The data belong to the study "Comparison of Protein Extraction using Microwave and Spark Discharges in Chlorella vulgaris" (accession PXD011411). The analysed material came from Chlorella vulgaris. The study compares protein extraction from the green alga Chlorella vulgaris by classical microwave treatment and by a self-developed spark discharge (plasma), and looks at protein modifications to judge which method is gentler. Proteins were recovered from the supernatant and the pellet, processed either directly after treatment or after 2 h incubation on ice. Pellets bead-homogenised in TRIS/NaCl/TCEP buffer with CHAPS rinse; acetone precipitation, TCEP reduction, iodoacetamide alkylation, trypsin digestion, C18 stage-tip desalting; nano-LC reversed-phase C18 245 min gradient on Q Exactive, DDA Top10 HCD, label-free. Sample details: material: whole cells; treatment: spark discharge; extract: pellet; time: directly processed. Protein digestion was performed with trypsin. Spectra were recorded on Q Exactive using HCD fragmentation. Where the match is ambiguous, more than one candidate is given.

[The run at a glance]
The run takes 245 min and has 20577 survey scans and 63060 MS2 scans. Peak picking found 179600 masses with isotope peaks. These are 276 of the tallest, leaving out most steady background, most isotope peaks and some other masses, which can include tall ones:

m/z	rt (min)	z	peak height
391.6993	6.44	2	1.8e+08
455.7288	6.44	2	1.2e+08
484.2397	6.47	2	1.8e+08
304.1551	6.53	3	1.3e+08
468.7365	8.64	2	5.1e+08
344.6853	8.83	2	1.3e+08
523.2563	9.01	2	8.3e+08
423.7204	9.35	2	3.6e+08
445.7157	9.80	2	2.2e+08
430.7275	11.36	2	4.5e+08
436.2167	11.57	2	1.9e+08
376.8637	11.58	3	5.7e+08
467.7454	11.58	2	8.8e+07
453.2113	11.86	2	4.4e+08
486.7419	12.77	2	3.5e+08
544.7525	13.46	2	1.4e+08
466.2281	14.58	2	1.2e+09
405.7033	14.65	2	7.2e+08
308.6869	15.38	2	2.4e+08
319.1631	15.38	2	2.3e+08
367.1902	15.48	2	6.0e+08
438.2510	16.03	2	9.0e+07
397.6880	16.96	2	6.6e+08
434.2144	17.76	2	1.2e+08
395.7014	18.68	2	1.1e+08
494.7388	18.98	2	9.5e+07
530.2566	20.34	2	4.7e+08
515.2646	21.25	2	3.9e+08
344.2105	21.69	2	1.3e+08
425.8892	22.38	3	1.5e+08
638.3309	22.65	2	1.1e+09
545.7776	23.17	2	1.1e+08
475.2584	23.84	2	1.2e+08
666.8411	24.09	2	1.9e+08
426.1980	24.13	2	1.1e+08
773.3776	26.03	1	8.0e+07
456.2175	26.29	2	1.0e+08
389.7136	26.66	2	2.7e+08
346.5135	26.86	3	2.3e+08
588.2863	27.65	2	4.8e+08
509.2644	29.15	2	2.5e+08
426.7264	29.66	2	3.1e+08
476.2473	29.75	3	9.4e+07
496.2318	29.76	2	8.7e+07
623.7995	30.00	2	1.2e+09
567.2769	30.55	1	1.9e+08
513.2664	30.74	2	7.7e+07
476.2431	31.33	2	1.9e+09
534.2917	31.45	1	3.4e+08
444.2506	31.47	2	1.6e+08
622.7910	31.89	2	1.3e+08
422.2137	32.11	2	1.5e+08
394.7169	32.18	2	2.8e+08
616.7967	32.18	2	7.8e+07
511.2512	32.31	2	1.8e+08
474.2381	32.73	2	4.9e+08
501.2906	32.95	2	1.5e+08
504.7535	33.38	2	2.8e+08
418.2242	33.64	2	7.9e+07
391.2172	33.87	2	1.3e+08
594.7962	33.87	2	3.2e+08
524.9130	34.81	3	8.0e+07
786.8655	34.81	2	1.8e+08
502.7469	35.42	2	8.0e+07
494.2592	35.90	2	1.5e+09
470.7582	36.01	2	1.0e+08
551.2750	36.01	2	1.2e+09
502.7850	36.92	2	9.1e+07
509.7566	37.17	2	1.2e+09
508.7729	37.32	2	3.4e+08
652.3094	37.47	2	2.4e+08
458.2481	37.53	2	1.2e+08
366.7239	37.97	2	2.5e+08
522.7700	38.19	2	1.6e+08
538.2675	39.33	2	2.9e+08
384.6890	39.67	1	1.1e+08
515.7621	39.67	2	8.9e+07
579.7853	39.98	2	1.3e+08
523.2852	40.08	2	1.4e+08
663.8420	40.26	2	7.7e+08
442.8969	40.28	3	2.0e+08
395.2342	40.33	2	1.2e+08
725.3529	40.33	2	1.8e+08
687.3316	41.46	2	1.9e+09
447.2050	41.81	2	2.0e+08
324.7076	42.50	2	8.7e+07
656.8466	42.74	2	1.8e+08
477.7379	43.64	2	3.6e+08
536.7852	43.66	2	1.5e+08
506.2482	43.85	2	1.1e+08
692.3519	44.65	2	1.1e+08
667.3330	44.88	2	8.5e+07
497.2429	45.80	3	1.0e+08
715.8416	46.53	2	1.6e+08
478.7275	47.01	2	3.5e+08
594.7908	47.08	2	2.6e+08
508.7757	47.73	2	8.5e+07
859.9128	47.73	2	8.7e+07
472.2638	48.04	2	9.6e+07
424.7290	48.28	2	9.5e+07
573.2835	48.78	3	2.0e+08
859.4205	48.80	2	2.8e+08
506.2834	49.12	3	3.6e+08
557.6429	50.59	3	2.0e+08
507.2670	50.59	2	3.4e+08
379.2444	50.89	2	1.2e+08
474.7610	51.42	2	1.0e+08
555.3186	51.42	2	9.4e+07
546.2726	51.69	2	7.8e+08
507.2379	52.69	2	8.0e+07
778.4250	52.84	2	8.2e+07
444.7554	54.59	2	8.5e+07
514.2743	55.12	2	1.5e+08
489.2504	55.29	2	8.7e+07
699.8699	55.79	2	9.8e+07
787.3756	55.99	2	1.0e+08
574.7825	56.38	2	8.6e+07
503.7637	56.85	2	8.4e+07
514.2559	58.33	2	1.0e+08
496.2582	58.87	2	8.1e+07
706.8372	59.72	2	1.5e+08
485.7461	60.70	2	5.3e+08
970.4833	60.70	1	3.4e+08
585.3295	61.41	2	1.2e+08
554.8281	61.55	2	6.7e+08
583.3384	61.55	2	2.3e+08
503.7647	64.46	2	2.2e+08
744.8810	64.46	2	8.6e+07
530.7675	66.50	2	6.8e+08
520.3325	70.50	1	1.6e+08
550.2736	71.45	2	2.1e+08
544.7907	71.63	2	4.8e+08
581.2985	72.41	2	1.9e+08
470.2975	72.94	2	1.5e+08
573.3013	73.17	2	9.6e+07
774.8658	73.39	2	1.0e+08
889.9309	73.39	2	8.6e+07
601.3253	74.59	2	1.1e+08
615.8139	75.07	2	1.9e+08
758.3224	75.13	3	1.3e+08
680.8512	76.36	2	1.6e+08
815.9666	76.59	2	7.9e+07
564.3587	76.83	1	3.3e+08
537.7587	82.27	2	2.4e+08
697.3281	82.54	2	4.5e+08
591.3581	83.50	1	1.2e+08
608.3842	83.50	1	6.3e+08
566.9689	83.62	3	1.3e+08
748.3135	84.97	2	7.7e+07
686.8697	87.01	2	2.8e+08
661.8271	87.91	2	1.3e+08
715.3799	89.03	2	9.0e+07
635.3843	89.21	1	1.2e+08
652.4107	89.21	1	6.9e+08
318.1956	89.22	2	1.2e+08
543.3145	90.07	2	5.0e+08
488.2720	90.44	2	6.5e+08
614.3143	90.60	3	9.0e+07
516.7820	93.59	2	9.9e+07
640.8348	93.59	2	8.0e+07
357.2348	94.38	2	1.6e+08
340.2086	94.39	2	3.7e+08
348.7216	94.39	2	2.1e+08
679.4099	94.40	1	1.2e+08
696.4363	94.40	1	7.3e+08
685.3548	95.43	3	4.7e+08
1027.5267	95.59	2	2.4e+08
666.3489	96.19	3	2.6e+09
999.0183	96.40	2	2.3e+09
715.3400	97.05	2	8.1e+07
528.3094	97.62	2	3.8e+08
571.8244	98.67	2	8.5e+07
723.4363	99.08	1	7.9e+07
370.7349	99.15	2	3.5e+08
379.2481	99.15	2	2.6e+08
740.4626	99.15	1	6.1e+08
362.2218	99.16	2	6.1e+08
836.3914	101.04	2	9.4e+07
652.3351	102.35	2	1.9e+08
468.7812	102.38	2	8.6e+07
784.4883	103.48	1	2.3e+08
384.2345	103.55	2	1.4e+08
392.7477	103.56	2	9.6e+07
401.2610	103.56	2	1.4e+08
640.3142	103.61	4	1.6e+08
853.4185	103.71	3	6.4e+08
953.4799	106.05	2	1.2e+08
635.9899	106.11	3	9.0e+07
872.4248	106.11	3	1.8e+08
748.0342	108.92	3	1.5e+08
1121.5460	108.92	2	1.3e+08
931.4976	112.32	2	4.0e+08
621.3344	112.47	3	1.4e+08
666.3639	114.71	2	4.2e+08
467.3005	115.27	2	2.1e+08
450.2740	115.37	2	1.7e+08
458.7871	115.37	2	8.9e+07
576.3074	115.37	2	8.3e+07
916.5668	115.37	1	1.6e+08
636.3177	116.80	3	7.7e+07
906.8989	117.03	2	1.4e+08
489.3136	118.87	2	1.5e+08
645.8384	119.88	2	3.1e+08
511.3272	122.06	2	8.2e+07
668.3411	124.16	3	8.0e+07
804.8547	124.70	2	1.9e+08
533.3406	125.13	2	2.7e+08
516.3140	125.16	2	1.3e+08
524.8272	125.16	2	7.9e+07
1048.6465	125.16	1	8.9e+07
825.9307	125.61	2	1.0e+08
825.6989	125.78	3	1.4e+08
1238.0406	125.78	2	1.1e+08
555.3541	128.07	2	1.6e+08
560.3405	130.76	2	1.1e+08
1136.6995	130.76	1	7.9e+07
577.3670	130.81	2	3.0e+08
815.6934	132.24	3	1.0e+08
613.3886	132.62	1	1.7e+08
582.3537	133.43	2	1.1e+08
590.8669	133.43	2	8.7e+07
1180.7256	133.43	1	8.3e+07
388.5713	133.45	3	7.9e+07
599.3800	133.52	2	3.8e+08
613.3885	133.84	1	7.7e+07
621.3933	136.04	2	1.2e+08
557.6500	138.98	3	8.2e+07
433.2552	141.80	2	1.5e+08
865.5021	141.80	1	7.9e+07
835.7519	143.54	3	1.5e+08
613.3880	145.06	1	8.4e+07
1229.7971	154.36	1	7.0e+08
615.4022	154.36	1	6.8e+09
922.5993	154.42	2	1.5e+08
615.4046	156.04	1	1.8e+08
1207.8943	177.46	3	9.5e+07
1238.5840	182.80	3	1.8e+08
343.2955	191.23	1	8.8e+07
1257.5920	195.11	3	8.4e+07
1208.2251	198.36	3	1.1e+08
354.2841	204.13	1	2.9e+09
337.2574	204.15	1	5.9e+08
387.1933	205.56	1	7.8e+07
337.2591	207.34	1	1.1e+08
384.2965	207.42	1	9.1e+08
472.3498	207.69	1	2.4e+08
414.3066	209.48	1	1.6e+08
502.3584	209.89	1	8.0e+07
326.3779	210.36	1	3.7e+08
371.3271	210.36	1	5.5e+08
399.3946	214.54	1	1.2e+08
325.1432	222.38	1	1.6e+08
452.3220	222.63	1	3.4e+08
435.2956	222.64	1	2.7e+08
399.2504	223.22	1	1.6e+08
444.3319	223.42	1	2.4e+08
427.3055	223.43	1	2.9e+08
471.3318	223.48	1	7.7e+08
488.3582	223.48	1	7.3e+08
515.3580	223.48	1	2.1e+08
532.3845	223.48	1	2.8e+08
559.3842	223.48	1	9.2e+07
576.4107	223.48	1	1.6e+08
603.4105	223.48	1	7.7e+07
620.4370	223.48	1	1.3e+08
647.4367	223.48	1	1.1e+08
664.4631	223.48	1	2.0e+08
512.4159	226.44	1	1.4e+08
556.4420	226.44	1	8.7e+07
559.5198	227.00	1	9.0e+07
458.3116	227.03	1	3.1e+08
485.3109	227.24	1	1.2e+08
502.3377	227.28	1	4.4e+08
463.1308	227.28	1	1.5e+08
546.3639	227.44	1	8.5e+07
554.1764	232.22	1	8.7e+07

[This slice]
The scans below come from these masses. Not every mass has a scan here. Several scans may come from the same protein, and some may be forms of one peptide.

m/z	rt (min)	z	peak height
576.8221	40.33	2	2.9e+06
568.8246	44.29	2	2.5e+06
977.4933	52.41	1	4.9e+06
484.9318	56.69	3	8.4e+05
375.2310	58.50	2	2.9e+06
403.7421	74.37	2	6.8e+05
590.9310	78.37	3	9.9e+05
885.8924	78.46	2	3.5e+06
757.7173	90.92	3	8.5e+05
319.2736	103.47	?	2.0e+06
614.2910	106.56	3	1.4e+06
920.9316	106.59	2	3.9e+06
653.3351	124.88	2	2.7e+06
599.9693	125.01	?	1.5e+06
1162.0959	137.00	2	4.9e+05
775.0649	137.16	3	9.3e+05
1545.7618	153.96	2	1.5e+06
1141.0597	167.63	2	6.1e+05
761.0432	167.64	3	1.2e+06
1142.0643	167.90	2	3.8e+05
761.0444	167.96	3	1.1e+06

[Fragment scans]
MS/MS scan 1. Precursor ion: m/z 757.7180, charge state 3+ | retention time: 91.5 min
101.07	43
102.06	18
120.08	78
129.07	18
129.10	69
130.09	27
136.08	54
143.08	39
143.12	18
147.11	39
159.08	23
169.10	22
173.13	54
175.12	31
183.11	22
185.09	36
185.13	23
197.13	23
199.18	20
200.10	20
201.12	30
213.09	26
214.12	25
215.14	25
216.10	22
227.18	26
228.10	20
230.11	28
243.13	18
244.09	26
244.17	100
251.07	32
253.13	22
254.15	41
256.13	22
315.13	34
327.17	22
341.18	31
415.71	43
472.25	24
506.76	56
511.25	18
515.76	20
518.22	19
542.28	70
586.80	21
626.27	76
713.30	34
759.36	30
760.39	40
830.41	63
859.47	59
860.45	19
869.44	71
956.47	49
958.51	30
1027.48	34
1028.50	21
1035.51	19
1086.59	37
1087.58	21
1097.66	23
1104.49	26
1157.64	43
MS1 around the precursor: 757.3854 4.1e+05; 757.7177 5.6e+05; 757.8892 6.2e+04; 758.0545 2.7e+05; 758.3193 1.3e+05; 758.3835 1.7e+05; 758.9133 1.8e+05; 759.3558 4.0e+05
Fragment matches: y1 +K (147.11), y2 +P (244.17), y8 (869.44), y9 +S (956.47), b2 +LE (243.13), b4 +QM(+15.99) (518.22), b7 +LQA (830.41), y1-H2O (129.10), y1-NH3 (130.09), y3-H2O (341.18), a2 (215.14), internal-AAA (214.12), internal-SAA (230.11), internal-ASP (256.13), internal-QAD (315.13), internal-AASP (327.17), internal-PDVQA (511.25), internal-PDVQAD (626.27), imm(Q) (101.07), imm(E) (102.06)
Peptide: LEQM(+15.99)LQALSAAAASPDVQADPK with an M+1 precursor
Confidence in the match: 90%

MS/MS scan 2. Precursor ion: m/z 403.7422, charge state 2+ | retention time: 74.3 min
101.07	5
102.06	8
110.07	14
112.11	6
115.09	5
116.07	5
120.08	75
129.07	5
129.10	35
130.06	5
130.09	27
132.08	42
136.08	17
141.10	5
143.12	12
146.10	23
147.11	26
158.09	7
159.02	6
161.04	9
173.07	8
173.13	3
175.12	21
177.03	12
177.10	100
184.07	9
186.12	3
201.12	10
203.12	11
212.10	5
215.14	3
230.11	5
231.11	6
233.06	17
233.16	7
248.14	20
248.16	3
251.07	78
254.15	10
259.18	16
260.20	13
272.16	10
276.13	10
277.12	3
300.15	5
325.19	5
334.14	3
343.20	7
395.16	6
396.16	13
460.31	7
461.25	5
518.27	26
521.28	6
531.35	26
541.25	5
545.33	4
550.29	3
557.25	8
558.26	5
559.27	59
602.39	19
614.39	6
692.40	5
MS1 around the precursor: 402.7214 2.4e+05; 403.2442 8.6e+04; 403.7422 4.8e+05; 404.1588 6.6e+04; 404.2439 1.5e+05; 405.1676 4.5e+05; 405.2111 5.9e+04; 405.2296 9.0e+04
Fragment matches: y1 +K (147.11), y2 +L (260.20), y4 +SL (460.31), y5 +A (531.35), y6 +A (602.39), b2 +(+57.02)-FA (276.13), y1-H2O (129.10), y1-NH3 (130.09), a1 (177.10), a2 (248.14), internal-AAS-H2O (212.10), internal-AAS (230.11), internal-ASL-H2O (254.15), internal-ASL (272.16), internal-AASL (343.20), imm(F) (120.08)
Peptide: (+57.02)-FAASLLK
Confidence in the match: 85%

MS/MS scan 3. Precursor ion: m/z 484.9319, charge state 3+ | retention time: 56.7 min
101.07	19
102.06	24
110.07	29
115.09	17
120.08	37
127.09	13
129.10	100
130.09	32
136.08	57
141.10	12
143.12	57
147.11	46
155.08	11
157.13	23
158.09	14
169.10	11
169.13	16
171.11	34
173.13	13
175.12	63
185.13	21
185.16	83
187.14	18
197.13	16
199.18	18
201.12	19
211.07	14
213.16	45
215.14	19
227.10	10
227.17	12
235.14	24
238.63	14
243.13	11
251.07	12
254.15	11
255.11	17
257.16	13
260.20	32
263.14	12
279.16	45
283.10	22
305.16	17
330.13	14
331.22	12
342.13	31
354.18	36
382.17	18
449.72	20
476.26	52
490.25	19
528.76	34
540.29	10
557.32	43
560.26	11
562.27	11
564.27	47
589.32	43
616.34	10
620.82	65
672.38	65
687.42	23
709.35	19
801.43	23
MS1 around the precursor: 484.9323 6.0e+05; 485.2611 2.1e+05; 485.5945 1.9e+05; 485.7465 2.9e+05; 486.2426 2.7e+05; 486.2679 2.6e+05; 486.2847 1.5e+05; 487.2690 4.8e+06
Fragment matches: y1 +R (175.12), y2 +R (331.22), y4 +PE (557.32), y4++ (279.16), y7++ +PED (449.72), y9++ +SA (528.76), y10++ +A (564.27), y11++ +L (620.82), b2 +VL (213.16), y1-NH3 (158.09), y4-NH3 (540.29), a2 (185.16), internal-PED (342.13), imm(E) (102.06)
Peptide: VLLASAPEDPERR
Confidence in the match: 99%

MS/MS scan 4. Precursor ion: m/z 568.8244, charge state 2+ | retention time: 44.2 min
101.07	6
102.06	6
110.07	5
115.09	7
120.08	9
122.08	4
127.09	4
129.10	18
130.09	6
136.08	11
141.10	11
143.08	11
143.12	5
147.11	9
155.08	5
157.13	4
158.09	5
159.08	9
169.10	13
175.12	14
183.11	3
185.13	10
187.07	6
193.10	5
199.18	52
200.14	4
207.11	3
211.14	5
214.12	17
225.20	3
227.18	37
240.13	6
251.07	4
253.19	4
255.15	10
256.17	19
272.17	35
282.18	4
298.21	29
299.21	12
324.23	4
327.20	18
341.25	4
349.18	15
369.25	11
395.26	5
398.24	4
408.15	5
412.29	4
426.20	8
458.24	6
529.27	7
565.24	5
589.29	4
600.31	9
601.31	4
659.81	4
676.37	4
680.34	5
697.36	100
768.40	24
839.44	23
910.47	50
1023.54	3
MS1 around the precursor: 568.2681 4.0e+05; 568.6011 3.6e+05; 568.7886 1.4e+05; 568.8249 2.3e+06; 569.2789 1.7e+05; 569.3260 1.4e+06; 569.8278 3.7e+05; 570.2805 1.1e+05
Fragment matches: y1 +R (175.12), y2 +P (272.17), y4 +GE (458.24), y5 +A (529.27), y6 +A (600.31), y7 +P (697.36), y7++ (349.18), y8 +A (768.40), y9 +A (839.44), y10 +A (910.47), b2 +LL (227.18), b3 +A (298.21), b4 +A (369.25), y1-NH3 (158.09), y2-NH3 (255.15), y7-NH3 (680.34), a2 (199.18), a4 (341.25), internal-AA-CO (115.09), internal-AP-CO (141.10), internal-AA (143.08), internal-LA-CO (157.13), internal-GE-CO (159.08), internal-AP (169.10), internal-LA (185.13), internal-GE (187.07), internal-AAA (214.12), internal-AAP (240.13), internal-LAA (256.17), internal-LAAA (327.20), internal-PAAGE (426.20), imm(E) (102.06)
Peptide: LLAAAPAAGEPR
Confidence in the match: 99%

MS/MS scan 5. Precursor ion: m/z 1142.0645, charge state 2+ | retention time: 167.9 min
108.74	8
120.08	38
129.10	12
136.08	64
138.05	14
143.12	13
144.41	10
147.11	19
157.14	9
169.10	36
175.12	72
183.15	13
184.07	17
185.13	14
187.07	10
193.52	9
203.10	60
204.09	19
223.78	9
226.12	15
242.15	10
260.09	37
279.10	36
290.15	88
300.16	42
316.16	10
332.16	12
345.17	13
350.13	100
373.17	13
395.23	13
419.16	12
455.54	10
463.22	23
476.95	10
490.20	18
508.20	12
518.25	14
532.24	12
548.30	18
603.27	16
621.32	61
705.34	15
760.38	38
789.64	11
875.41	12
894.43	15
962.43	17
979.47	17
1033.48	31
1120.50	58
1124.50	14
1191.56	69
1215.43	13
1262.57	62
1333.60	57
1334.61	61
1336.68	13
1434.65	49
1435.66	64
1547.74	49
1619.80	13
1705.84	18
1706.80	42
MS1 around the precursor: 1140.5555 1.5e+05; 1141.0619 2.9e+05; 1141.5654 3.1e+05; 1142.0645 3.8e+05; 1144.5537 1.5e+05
Fragment matches: y1 +R (175.12), y2 +D (290.15), y4 +LD (518.25), y6 +LE (760.38), y7 +D (875.41), y8 +S (962.43), y9 +A (1033.48), y10 +S (1120.50), y11 +A (1191.56), y12 +A (1262.57), y13 +A (1333.60), y14 +T (1434.65), y15 +L (1547.74), y17 +SA (1705.84), b2 +YD (279.10), b3 +A (350.13), b4 +L (463.22), internal-AL (185.13), internal-DA (187.07), internal-DAL (300.16), imm(Y) (136.08), y13 13C (1334.61), y14 13C (1435.66)
Peptide: YDALLSALTAAASASDLELDDR with an M+2 precursor
Confidence in the match: 99%

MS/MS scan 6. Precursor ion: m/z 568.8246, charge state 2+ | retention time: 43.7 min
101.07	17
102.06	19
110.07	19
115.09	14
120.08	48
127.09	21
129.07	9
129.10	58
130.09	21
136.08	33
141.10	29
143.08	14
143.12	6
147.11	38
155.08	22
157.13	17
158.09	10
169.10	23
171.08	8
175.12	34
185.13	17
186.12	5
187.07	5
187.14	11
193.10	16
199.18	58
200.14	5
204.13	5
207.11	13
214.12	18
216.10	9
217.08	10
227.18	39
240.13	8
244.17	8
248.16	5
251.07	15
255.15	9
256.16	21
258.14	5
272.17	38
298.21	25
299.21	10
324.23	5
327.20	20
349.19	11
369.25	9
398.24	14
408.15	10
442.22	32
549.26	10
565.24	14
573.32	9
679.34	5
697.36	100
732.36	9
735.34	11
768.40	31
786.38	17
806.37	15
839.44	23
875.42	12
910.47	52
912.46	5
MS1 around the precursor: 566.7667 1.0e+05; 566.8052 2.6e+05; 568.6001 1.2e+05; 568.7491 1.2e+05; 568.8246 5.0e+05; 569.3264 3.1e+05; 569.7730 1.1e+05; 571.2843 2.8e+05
The same precursor as scan 4. Shared peaks include that scan's b4, y1, y2, y7, y7++, y8, y9 and y10.
Fragment matches: y1 +R (175.12), y2 +P (272.17), y7 (697.36), y7++ (349.19), y8 +A (768.40), y9 +A (839.44), y10 +A (910.47), b2 +LL (227.18), b3 +A (298.21), b4 +A (369.25), y1-NH3 (158.09), y2-NH3 (255.15), a2 (199.18), internal-AAA (214.12), internal-AAP (240.13), internal-LAA (256.16), internal-LAAA (327.20), imm(E) (102.06)
Peptide: LLAAAPAAGEPR
Confidence in the match: 99%

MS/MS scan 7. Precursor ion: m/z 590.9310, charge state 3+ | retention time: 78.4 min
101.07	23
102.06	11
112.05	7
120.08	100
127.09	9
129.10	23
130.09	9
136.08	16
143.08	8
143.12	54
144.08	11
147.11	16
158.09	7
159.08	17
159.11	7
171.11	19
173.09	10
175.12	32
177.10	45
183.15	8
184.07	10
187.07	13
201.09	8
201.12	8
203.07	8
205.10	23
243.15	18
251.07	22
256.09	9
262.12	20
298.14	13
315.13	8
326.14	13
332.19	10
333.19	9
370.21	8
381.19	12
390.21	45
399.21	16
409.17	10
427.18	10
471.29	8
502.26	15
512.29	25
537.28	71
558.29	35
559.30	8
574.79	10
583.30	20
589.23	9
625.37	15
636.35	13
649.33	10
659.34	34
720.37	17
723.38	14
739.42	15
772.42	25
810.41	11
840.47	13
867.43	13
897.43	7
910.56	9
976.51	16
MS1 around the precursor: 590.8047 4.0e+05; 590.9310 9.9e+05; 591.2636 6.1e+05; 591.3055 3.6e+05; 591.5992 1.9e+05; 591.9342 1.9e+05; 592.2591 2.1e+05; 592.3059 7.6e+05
Fragment matches: y1 +R (175.12), y3 +SA (333.19), y4 +G (390.21), y5 +F (537.28), y6 +V (636.35), y7 +S (723.38), y8 +S (810.41), y9 +S (897.43), b2 +GI (171.11), y1-NH3 (158.09), a2 (143.12), imm(E) (102.06), imm(F) (120.08)
Peptide: GIDSAAEDDSSSVFGSAR
Confidence in the match: 99%

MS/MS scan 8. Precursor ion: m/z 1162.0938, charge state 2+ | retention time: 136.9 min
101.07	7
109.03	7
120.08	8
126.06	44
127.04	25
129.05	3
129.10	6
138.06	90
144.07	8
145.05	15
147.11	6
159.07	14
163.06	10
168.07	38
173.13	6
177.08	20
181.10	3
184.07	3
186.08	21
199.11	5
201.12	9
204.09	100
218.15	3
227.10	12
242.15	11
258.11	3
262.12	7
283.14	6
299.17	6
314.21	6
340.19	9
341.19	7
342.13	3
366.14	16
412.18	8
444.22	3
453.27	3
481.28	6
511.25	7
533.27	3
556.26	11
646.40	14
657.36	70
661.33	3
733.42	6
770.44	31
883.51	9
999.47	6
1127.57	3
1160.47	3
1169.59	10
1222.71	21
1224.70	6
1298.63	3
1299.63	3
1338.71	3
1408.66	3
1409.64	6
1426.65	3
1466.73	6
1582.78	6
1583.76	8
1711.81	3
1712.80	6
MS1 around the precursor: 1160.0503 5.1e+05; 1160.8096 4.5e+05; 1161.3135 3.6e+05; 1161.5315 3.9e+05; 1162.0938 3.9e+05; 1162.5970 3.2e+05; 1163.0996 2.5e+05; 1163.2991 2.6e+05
Fragment matches: y1 +K (147.11), y2 +A (218.15), y6 (646.40), y7 +S (733.42), y11 (1169.59), y12 +E (1298.63), y15 +GVQ (1582.78), y16 +E (1711.81), b2 +SL (201.12), b3 +L (314.21), y1-H2O (129.10), b5-H2O (481.28), a2 (173.13), imm(Q) (101.07), imm(F) (120.08), y12 13C (1299.63), y16 13C (1712.80)
Peptide: SLLQGIEGVQEGDYTSPFALAK
Confidence in the match: 90%

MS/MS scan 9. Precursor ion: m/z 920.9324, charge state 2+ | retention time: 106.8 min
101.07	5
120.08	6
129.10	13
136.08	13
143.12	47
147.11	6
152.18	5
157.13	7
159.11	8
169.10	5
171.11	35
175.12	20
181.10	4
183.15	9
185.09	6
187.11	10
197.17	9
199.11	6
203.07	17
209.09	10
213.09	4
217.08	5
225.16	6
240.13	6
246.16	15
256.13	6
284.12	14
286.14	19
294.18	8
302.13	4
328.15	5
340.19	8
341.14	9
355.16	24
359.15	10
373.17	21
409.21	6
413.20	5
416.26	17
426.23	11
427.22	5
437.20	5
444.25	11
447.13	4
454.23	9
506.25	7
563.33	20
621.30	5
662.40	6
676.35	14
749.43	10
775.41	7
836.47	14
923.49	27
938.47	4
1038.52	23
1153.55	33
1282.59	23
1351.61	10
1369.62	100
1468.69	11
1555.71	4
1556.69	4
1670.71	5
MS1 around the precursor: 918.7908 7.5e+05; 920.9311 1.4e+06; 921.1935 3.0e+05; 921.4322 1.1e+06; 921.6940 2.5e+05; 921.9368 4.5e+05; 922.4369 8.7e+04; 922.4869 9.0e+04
Fragment matches: y1 +R (175.12), y2 +A (246.16), y4 +GL (416.26), y5 +F (563.33), y6 +V (662.40), y7 +S (749.43), y8 +S (836.47), y9 +S (923.49), y10 +D (1038.52), y11 +D (1153.55), y12 +E (1282.59), y13 +S (1369.62), y14 +V (1468.69), b2 +GI (171.11), b3 +D (286.14), b4 +S (373.17), y13-H2O (1351.61), b4-H2O (355.16), b5-H2O (454.23), a2 (143.12), internal-SV-CO (159.11), internal-SV-H2O (169.10), internal-SV (187.11), internal-DS (203.07), internal-SE (217.08), internal-DSV-H2O (284.12), internal-DSV (302.13), internal-SEDD (447.13), imm(F) (120.08)
Peptide: GIDSVSEDDSSSVFGLAR
Confidence in the match: 99%

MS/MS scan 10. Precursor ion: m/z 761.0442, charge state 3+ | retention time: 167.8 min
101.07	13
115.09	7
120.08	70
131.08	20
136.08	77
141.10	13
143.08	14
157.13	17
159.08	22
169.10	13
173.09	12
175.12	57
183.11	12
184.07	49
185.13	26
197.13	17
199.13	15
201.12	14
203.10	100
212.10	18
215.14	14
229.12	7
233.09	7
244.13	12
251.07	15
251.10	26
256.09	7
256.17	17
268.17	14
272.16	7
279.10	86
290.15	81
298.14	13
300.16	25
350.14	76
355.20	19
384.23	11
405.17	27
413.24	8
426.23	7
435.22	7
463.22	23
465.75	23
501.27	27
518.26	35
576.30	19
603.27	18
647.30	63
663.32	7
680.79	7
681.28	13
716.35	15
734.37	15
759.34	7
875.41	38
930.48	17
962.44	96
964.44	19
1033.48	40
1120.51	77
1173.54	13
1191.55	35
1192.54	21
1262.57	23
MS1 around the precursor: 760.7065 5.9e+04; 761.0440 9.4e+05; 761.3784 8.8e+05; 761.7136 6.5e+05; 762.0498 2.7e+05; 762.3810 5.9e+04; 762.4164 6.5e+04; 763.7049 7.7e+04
Fragment matches: y1 +R (175.12), y2 +D (290.15), y3 +D (405.17), y4 +L (518.26), y5 +E (647.30), y7 +DL (875.41), y8 +S (962.44), y9 +A (1033.48), y10 +S (1120.51), y11 +A (1191.55), b2 +YD (279.10), b3 +A (350.14), b4 +L (463.22), b5 +L (576.30), b7 +SA (734.37), y11-H2O (1173.54), b7-H2O (716.35), a2 (251.10), a4 (435.22), internal-AA-CO (115.09), internal-SA-CO (131.08), internal-AA (143.08), internal-AL-CO (157.13), internal-SA (159.08), internal-TA (173.09), internal-LS-H2O (183.11), internal-AL (185.13), internal-LT-H2O (197.13), internal-LS (201.12), internal-LT (215.14), internal-DL (229.12), internal-TAA (244.13), internal-LSA (272.16), internal-DAL (300.16), imm(Y) (136.08)
Peptide: YDALLSALTAAASASDLELDDR
Confidence in the match: 99%

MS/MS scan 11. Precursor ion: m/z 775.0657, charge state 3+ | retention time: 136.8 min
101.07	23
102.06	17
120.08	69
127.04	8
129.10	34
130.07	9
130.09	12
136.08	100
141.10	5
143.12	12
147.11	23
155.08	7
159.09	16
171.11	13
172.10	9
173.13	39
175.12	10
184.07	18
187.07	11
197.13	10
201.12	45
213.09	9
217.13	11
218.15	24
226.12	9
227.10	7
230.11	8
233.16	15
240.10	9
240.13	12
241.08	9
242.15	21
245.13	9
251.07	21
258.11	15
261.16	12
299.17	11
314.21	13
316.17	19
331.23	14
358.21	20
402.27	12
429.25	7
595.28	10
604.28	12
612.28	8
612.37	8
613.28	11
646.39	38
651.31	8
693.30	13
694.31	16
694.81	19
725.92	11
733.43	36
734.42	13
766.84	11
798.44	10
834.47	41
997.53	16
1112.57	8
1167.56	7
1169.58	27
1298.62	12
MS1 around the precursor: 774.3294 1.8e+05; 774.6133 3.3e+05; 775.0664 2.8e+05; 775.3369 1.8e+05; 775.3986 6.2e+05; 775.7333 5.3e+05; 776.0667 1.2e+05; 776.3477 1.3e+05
The same neutral mass as scan 8, in a different charge state and at about the same time. Shared peaks include that scan's b2, b3, y1, y2, y6, y7, y11 and y12.
Fragment matches: y1 +K (147.11), y2 +A (218.15), y3 +L (331.23), y4 +A (402.27), y6 +PF (646.39), y7 +S (733.43), y8 +T (834.47), y9 +Y (997.53), y10 +D (1112.57), y11 +G (1169.58), y12 +E (1298.62), b2 +SL (201.12), b3 +L (314.21), b6 +QGI (612.37), b8 +EG (798.44), y1-H2O (129.10), y1-NH3 (130.09), y7-H2O++ (358.21), a2 (173.13), internal-GI-CO (143.12), internal-GI (171.11), internal-EG (187.07), internal-PF-CO (217.13), internal-QE-CO (230.11), internal-QE-H2O (240.10), internal-LQ (242.15), internal-PF (245.13), internal-QE (258.11), internal-LQG (299.17), internal-PFA (316.17), internal-PFAL (429.25), imm(Q) (101.07), imm(E) (102.06), imm(F) (120.08), imm(Y) (136.08)
Peptide: SLLQGIEGVQEGDYTSPFALAK
Confidence in the match: 99%

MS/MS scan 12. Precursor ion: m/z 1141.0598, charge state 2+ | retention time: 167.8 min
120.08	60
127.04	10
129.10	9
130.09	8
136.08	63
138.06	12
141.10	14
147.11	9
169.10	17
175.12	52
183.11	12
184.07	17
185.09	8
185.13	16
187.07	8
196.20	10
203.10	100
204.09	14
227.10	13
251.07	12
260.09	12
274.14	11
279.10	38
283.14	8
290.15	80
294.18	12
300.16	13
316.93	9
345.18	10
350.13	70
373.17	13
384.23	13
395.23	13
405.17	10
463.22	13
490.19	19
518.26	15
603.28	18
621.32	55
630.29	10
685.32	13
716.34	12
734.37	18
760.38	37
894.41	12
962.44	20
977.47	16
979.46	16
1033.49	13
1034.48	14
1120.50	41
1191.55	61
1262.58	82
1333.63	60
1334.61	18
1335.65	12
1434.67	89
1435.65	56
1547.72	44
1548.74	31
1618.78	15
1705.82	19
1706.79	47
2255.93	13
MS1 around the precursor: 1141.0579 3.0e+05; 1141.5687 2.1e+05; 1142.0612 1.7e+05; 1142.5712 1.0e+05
The same neutral mass as scan 10, in a different charge state and at about the same time. Recurring here: scan 10's y1, y2, y3, y4, y8, y9, y10 and y11.
Fragment matches: y1 +R (175.12), y2 +D (290.15), y3 +D (405.17), y4 +L (518.26), y6 +LE (760.38), y8 +SD (962.44), y9 +A (1033.49), y10 +S (1120.50), y11 +A (1191.55), y12 +A (1262.58), y13 +A (1333.63), y14 +T (1434.67), y16 +AL (1618.78), y17 +S (1705.82), b2 +YD (279.10), b3 +A (350.13), b4 +L (463.22), b7 +LSA (734.37), internal-AL (185.13), internal-DA (187.07), internal-DAL (300.16), imm(Y) (136.08)
Peptide: YDALLSALTAAASASDLELDDR
Confidence in the match: 99%

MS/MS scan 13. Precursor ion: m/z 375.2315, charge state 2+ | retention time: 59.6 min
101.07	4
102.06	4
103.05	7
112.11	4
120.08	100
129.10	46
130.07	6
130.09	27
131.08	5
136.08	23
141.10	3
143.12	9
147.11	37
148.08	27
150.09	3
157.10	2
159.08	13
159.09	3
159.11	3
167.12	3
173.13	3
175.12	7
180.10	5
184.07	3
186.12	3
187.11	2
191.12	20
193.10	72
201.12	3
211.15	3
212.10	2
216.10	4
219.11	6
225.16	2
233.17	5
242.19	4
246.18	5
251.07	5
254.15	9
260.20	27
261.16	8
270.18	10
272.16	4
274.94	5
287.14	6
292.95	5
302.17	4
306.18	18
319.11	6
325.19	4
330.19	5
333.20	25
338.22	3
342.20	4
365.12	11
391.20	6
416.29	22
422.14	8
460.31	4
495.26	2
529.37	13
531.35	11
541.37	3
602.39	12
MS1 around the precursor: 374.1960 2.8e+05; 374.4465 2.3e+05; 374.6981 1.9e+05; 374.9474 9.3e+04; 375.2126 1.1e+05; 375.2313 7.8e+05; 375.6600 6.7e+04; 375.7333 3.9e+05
Relative to scan 2, this peptide measures about 57.02 Da lighter. The peaks in common include scan 2's y1, y2, y4, y5 and y6. Shifted by that mass: scan 2's b2 to 219.11.
Fragment matches: y1 +K (147.11), y2 +L (260.20), y4 +SL (460.31), y5 +A (531.35), y6 +A (602.39), b2 +FA (219.11), y1-H2O (129.10), y1-NH3 (130.09), y2-H2O (242.19), a2 (191.12), internal-ASL-H2O (254.15), internal-ASL (272.16), imm(F) (120.08)
Peptide: FAASLLK
Confidence in the match: 99%

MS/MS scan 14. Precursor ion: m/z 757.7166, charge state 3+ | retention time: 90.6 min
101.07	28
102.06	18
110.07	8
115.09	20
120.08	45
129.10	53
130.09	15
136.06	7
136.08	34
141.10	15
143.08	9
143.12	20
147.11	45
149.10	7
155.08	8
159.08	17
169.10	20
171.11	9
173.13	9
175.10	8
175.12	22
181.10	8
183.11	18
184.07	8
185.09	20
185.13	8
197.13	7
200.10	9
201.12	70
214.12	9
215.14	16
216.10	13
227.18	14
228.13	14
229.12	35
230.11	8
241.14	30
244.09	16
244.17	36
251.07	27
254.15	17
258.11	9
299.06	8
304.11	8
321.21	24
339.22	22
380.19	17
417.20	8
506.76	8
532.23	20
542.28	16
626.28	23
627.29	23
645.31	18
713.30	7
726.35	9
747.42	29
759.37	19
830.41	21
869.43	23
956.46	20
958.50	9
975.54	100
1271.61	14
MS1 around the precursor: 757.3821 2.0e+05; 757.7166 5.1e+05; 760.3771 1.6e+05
Fragment matches: y1 +K (147.11), y2 +P (244.17), y8 (869.43), y9 +S (956.46), b6 (759.37), b7 +A (830.41), y1-H2O (129.10), y1-NH3 (130.09), a2 (215.14), imm(Q) (101.07), imm(E) (102.06)
Peptide: LEQM(+15.99)LQALSAAAASPDVQADPK with an M+1 precursor
Confidence in the match: 70%

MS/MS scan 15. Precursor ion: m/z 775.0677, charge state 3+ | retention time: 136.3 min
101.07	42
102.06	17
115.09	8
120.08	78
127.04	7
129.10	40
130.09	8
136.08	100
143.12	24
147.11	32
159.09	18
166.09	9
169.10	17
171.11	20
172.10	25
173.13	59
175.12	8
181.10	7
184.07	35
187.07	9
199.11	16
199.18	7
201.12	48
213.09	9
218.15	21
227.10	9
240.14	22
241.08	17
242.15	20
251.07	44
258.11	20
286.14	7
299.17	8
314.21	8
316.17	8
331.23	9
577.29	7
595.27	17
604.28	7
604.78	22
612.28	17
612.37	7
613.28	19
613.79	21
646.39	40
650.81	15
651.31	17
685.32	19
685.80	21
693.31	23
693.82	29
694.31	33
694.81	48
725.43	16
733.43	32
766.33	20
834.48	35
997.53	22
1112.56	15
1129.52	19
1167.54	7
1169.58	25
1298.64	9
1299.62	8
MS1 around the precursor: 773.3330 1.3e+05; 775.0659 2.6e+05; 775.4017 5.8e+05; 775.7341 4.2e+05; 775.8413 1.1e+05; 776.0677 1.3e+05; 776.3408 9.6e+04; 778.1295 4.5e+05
Same precursor as scan 11. Shared peaks include scan 11's y3, y6, y7, y8, y9, y10, y11 and y12.
Fragment matches: y1 +K (147.11), y2 +A (218.15), y3 +L (331.23), y6 +PFA (646.39), y7 +S (733.43), y8 +T (834.48), y9 +Y (997.53), y10 +D (1112.56), y11 +G (1169.58), y12 +E (1298.64), b2 +SL (201.12), b3 +L (314.21), b6 +QGI (612.37), y1-H2O (129.10), y1-NH3 (130.09), a2 (173.13), internal-EGV (286.14), internal-LQG (299.17), internal-PFA (316.17), imm(Q) (101.07), imm(E) (102.06), imm(F) (120.08), imm(Y) (136.08)
Peptide: SLLQGIEGVQEGDYTSPFALAK
Confidence in the match: 99%

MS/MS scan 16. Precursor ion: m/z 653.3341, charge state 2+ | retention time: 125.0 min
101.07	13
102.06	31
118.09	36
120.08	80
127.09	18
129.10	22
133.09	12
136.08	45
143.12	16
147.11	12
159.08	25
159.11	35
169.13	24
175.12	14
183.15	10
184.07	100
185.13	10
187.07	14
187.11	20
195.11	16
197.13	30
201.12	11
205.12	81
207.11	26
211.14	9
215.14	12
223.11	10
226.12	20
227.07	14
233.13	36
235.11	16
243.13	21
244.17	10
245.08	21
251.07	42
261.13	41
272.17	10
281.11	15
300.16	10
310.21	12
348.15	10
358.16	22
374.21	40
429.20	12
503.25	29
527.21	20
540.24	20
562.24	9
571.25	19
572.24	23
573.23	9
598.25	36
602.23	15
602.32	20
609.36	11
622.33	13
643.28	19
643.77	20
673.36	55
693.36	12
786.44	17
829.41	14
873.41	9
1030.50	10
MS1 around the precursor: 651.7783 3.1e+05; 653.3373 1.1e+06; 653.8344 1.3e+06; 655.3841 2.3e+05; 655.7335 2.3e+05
Fragment matches: y1 +V (118.09), y2 +S (205.12), b2 +M(+15.99)L (261.13), b3 +L (374.21), b4 +E (503.25), b5 +V (602.32), b6 +A (673.36), b7 +L (786.44), b9 +ED (1030.50), y2-H2O (187.11), b2-CH4SO (197.13), b3-CH4SO (310.21), b6-CH4SO (609.36), a2 (233.13), internal-EVA (300.16), internal-LED (358.16), internal-ALED (429.20), imm(E) (102.06)
Peptide: M(+15.99)LLEVALEDASV
Confidence in the match: 99%

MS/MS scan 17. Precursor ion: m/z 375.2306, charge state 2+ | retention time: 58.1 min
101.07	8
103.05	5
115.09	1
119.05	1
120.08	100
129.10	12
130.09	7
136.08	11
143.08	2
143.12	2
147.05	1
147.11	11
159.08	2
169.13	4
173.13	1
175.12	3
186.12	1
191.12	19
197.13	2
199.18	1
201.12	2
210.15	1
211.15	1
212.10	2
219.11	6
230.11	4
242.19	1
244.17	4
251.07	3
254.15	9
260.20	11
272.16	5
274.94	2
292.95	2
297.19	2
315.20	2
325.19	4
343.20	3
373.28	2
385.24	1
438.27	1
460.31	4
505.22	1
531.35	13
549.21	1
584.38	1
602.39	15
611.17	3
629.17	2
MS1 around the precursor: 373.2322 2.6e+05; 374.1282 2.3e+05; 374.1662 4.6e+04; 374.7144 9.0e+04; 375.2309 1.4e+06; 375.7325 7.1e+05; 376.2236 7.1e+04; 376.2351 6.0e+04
The same precursor as scan 13, but 2 min earlier. Shared peaks include scan 13's b2, y1, y2, y4, y5 and y6.
Fragment matches: y1 +K (147.11), y2 +L (260.20), y3 +L (373.28), y4 +S (460.31), y5 +A (531.35), y6 +A (602.39), b2 +FA (219.11), y1-H2O (129.10), y1-NH3 (130.09), y2-H2O (242.19), y6-H2O (584.38), a2 (191.12), internal-AA-CO (115.09), internal-AA (143.08), internal-AS (159.08), internal-SL-CO (173.13), internal-SL (201.12), internal-AAS-H2O (212.10), internal-AAS (230.11), internal-ASL-H2O (254.15), internal-ASL (272.16), internal-AASL (343.20), internal-ASLL (385.24), imm(F) (120.08)
Peptide: FAASLLK
Confidence in the match: 99%

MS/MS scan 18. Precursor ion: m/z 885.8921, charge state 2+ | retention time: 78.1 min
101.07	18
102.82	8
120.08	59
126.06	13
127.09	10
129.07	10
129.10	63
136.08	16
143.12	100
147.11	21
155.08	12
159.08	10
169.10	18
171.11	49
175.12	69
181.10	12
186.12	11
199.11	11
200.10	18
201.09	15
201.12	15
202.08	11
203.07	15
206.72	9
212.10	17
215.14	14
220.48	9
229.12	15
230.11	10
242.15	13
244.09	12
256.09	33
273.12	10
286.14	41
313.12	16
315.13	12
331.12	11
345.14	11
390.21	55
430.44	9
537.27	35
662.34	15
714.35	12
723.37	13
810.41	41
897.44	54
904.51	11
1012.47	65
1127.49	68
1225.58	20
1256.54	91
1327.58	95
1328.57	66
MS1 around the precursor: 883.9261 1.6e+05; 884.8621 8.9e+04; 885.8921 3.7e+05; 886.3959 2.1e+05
Same neutral mass as scan 7, at another charge and at about the same time. Shared peaks include that scan's b2, y1, y4, y5, y7, y8 and y9.
Fragment matches: y1 +R (175.12), y4 +GSA (390.21), y5 +F (537.27), y7 +SV (723.37), y8 +S (810.41), y9 +S (897.44), y10 +D (1012.47), y11 +D (1127.49), y12 +E (1256.54), y13 +A (1327.58), b2 +GI (171.11), b3 +D (286.14), a2 (143.12), internal-SA (159.08), internal-AE (201.09), internal-ID-CO (201.12), internal-DS (203.07), internal-SAA-H2O (212.10), internal-ID (229.12), internal-SAA (230.11), internal-DSAA (345.14), imm(F) (120.08)
Peptide: GIDSAAEDDSSSVFGSAR
Confidence in the match: 99%

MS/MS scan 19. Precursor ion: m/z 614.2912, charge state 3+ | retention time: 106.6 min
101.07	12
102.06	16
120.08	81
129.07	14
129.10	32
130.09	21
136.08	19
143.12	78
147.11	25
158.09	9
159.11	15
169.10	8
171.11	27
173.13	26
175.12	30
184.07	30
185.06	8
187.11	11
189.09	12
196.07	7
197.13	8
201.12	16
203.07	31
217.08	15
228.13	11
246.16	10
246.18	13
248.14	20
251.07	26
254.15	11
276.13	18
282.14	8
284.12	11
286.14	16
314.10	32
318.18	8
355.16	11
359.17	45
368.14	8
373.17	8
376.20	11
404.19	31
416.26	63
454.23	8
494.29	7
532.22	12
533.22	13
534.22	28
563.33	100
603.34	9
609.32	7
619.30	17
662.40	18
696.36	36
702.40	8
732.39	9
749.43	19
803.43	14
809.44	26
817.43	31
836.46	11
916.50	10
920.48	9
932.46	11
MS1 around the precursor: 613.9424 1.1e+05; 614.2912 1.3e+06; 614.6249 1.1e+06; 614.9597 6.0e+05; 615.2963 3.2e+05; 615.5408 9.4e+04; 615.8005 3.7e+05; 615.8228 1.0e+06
The same neutral mass as scan 9, in a different charge state and at about the same time. Shared peaks include scan 9's b4, y1, y2, y4, y5, y6, y7 and y8.
Fragment matches: y1 +R (175.12), y2 +A (246.16), y4 +GL (416.26), y5 +F (563.33), y6 +V (662.40), y7 +S (749.43), y8 +S (836.46), b2 +GI (171.11), b3 +D (286.14), b4 +S (373.17), y1-NH3 (158.09), b4-H2O (355.16), b5-H2O (454.23), a2 (143.12), internal-FGL (318.18), imm(E) (102.06), imm(F) (120.08)
Peptide: GIDSVSEDDSSSVFGLAR
Confidence in the match: 99%

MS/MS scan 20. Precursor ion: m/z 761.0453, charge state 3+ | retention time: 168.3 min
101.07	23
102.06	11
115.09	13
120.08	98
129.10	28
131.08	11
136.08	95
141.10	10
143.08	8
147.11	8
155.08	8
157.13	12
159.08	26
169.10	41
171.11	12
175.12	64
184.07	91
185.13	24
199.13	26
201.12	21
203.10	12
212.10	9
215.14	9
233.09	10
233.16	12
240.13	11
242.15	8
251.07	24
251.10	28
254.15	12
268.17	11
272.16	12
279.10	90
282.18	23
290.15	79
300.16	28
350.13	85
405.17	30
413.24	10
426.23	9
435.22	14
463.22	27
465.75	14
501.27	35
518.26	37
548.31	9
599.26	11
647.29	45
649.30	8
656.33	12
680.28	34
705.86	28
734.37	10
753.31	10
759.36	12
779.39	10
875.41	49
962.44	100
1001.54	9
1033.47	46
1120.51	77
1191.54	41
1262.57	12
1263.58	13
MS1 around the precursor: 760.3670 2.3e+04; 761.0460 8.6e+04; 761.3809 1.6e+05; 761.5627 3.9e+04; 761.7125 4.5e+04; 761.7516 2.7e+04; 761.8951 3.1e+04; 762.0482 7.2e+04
Same precursor as scan 10. Shared peaks include that scan's y3, y4, y5, y7, y8, y9, y10 and y11.
Fragment matches: y1 +R (175.12), y2 +D (290.15), y3 +D (405.17), y4 +L (518.26), y5 +E (647.29), y7 +DL (875.41), y8 +S (962.44), y9 +A (1033.47), y10 +S (1120.51), y11 +A (1191.54), y12 +A (1262.57), b2 +YD (279.10), b3 +A (350.13), b4 +L (463.22), b7 +LSA (734.37), b10-H2O (1001.54), a2 (251.10), a4 (435.22), internal-AA-CO (115.09), internal-SA-CO (131.08), internal-AA (143.08), internal-AL-CO (157.13), internal-SA (159.08), internal-AL (185.13), internal-LS (201.12), internal-LT (215.14), internal-LSA-H2O (254.15), internal-LSA (272.16), internal-DAL (300.16), internal-DALL (413.24), imm(E) (102.06), imm(Y) (136.08)
Peptide: YDALLSALTAAASASDLELDDR
Confidence in the match: 99%

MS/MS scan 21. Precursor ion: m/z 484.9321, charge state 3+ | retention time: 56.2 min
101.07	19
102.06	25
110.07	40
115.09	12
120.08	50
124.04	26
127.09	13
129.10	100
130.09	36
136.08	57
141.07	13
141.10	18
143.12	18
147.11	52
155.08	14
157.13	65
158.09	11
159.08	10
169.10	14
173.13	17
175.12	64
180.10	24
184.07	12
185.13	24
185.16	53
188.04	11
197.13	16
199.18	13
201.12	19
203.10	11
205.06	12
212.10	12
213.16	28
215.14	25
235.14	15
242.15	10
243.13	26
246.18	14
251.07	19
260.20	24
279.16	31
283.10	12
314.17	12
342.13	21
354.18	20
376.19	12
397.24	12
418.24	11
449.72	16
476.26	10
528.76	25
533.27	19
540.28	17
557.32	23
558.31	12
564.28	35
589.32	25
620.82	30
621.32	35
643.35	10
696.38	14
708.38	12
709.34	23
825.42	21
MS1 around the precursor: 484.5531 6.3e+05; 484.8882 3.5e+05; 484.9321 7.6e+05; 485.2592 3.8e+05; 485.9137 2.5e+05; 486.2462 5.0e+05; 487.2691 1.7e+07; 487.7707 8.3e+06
The same precursor as scan 3. Recurring here: that scan's b2, y1, y4, y4++, y7++, y9++, y10++ and y11++.
Fragment matches: y1 +R (175.12), y4 +PER (557.32), y4++ (279.16), y7++ +PED (449.72), y9++ +SA (528.76), y10++ +A (564.28), y11++ +L (620.82), b2 +VL (213.16), y1-NH3 (158.09), y4-NH3 (540.28), a2 (185.16), internal-PED (342.13), imm(E) (102.06), y11++ 13C (621.32)
Peptide: VLLASAPEDPERR
Confidence in the match: 99%

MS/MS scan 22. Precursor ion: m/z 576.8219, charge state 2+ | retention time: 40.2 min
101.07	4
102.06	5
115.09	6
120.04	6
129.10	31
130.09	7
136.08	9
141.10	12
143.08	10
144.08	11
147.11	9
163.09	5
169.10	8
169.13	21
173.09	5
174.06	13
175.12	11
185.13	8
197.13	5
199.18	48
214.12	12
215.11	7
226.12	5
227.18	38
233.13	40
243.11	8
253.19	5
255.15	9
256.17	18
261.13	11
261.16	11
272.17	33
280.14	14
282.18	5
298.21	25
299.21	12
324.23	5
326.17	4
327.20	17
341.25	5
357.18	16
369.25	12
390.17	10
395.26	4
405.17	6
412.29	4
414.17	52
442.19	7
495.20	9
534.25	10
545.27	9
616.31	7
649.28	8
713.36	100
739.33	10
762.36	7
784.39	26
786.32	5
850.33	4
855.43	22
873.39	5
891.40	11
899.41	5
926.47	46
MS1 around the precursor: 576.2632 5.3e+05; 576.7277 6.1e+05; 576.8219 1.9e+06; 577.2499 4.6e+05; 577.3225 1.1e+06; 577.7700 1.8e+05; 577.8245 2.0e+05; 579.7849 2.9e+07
Fragment matches: y1 +R (175.12), y2 +P (272.17), y5 +SGE (545.27), y6 +A (616.31), y7 +P (713.36), y7++ (357.18), y8 +A (784.39), y9 +A (855.43), y10 +A (926.47), b2 +LL (227.18), b3 +A (298.21), b4 +A (369.25), y2-NH3 (255.15), a2 (199.18), a4 (341.25), internal-AA-CO (115.09), internal-AP-CO (141.10), internal-AA (143.08), internal-AP (169.10), internal-LA (185.13), internal-AAA (214.12), internal-LAA (256.17), internal-LAAA (327.20), internal-PASGE (442.19), imm(E) (102.06)
Peptide: LLAAAPASGEPR
Confidence in the match: 99%
Likely interfering peptide: M(+15.99)IELDGTDNK/2 at m/z 576.27, with y1 (147.11), b2 (261.13), y2 (261.16), b3 (390.17), y5 (534.25), y6 (649.28), y7 (762.36), y8 (891.40)

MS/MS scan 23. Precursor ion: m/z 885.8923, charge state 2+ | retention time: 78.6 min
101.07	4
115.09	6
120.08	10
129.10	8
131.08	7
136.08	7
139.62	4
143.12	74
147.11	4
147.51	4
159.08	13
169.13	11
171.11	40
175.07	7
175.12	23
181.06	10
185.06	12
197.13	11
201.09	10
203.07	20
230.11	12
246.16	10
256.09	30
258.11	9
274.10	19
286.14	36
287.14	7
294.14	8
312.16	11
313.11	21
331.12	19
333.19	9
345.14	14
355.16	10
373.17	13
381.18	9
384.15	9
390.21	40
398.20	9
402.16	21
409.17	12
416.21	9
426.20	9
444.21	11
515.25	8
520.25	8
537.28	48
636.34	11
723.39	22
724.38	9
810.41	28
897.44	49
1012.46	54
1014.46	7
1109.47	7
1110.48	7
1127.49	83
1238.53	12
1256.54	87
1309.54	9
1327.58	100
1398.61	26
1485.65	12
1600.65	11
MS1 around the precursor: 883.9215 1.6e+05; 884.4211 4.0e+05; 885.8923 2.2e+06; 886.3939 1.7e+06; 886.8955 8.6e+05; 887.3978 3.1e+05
The same precursor as scan 18. Recurring here: scan 18's y4, y5, y8, y9, y10, y11, y12 and y13.
Fragment matches: y1 +R (175.12), y2 +A (246.16), y3 +S (333.19), y4 +G (390.21), y5 +F (537.28), y6 +V (636.34), y8 +SS (810.41), y9 +S (897.44), y10 +D (1012.46), y11 +D (1127.49), y12 +E (1256.54), y13 +A (1327.58), y14 +A (1398.61), y15 +S (1485.65), y16 +D (1600.65), b2 +GI (171.11), b3 +D (286.14), b4 +S (373.17), b5 +A (444.21), b6 +A (515.25), y5-NH3 (520.25), y12-H2O (1238.53), b4-H2O (355.16), b5-H2O (426.20), a2 (143.12), a5 (416.21), internal-SA-CO (131.08), internal-SA (159.08), internal-SS (175.07), internal-DS-H2O (185.06), internal-AE (201.09), internal-DS (203.07), internal-SAA (230.11), internal-DSA-H2O (256.09), internal-DSA (274.10), internal-DSAA (345.14), imm(F) (120.08)
Peptide: GIDSAAEDDSSSVFGSAR
Confidence in the match: 99%

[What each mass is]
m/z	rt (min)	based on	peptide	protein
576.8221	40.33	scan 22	LLAAAPASGEPR	Uncharacterized protein (A0A9D4TS88)
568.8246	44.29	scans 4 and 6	LLAAAPAAGEPR	Uncharacterized protein (A0A9D4TS88)
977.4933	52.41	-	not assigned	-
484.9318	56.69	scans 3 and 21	VLLASAPEDPERR	Uncharacterized protein (A0A9D4TS88)
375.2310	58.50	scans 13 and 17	FAASLLK	Uncharacterized protein (A0A9D4TS88)
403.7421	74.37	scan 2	(+57.02)-FAASLLK	Uncharacterized protein (A0A9D4TS88)
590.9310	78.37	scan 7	GIDSAAEDDSSSVFGSAR	Uncharacterized protein (A0A9D4TS88)
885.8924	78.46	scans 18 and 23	GIDSAAEDDSSSVFGSAR	Uncharacterized protein (A0A9D4TS88)
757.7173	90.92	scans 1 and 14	LEQM(+15.99)LQALSAAAASPDVQADPK with an M+1 precursor	Uncharacterized protein (A0A9D4TS88)
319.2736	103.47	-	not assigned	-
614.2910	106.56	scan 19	GIDSVSEDDSSSVFGLAR	Uncharacterized protein (A0A9D4TS88)
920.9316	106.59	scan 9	GIDSVSEDDSSSVFGLAR	Uncharacterized protein (A0A9D4TS88)
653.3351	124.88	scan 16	M(+15.99)LLEVALEDASV	Uncharacterized protein (A0A9D4TS88)
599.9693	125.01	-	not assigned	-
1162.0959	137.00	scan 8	SLLQGIEGVQEGDYTSPFALAK	Uncharacterized protein (A0A9D4TS88)
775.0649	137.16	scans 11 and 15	SLLQGIEGVQEGDYTSPFALAK	Uncharacterized protein (A0A9D4TS88)
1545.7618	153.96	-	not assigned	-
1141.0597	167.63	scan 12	YDALLSALTAAASASDLELDDR	Uncharacterized protein (A0A9D4TS88)
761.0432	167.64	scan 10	YDALLSALTAAASASDLELDDR	Uncharacterized protein (A0A9D4TS88)
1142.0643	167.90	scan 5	YDALLSALTAAASASDLELDDR with an M+2 precursor	Uncharacterized protein (A0A9D4TS88)
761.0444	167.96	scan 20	YDALLSALTAAASASDLELDDR	Uncharacterized protein (A0A9D4TS88)

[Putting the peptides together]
- Scans 1, 2, 3, 4, 5, 6, 7, 8, 9, 10, 11, 12, 13, 15, 16, 17, 18, 19, 20, 21, 22 and 23: 10 peptides of Uncharacterized protein (D9Q98_003175, A0A9D4TS88). These scans cover residues 209-230, 237-248, 258-275, 335-356, 362-374, 380-401, 481-492 and 495-531 of its 531 residues. Scan 14 may belong here too.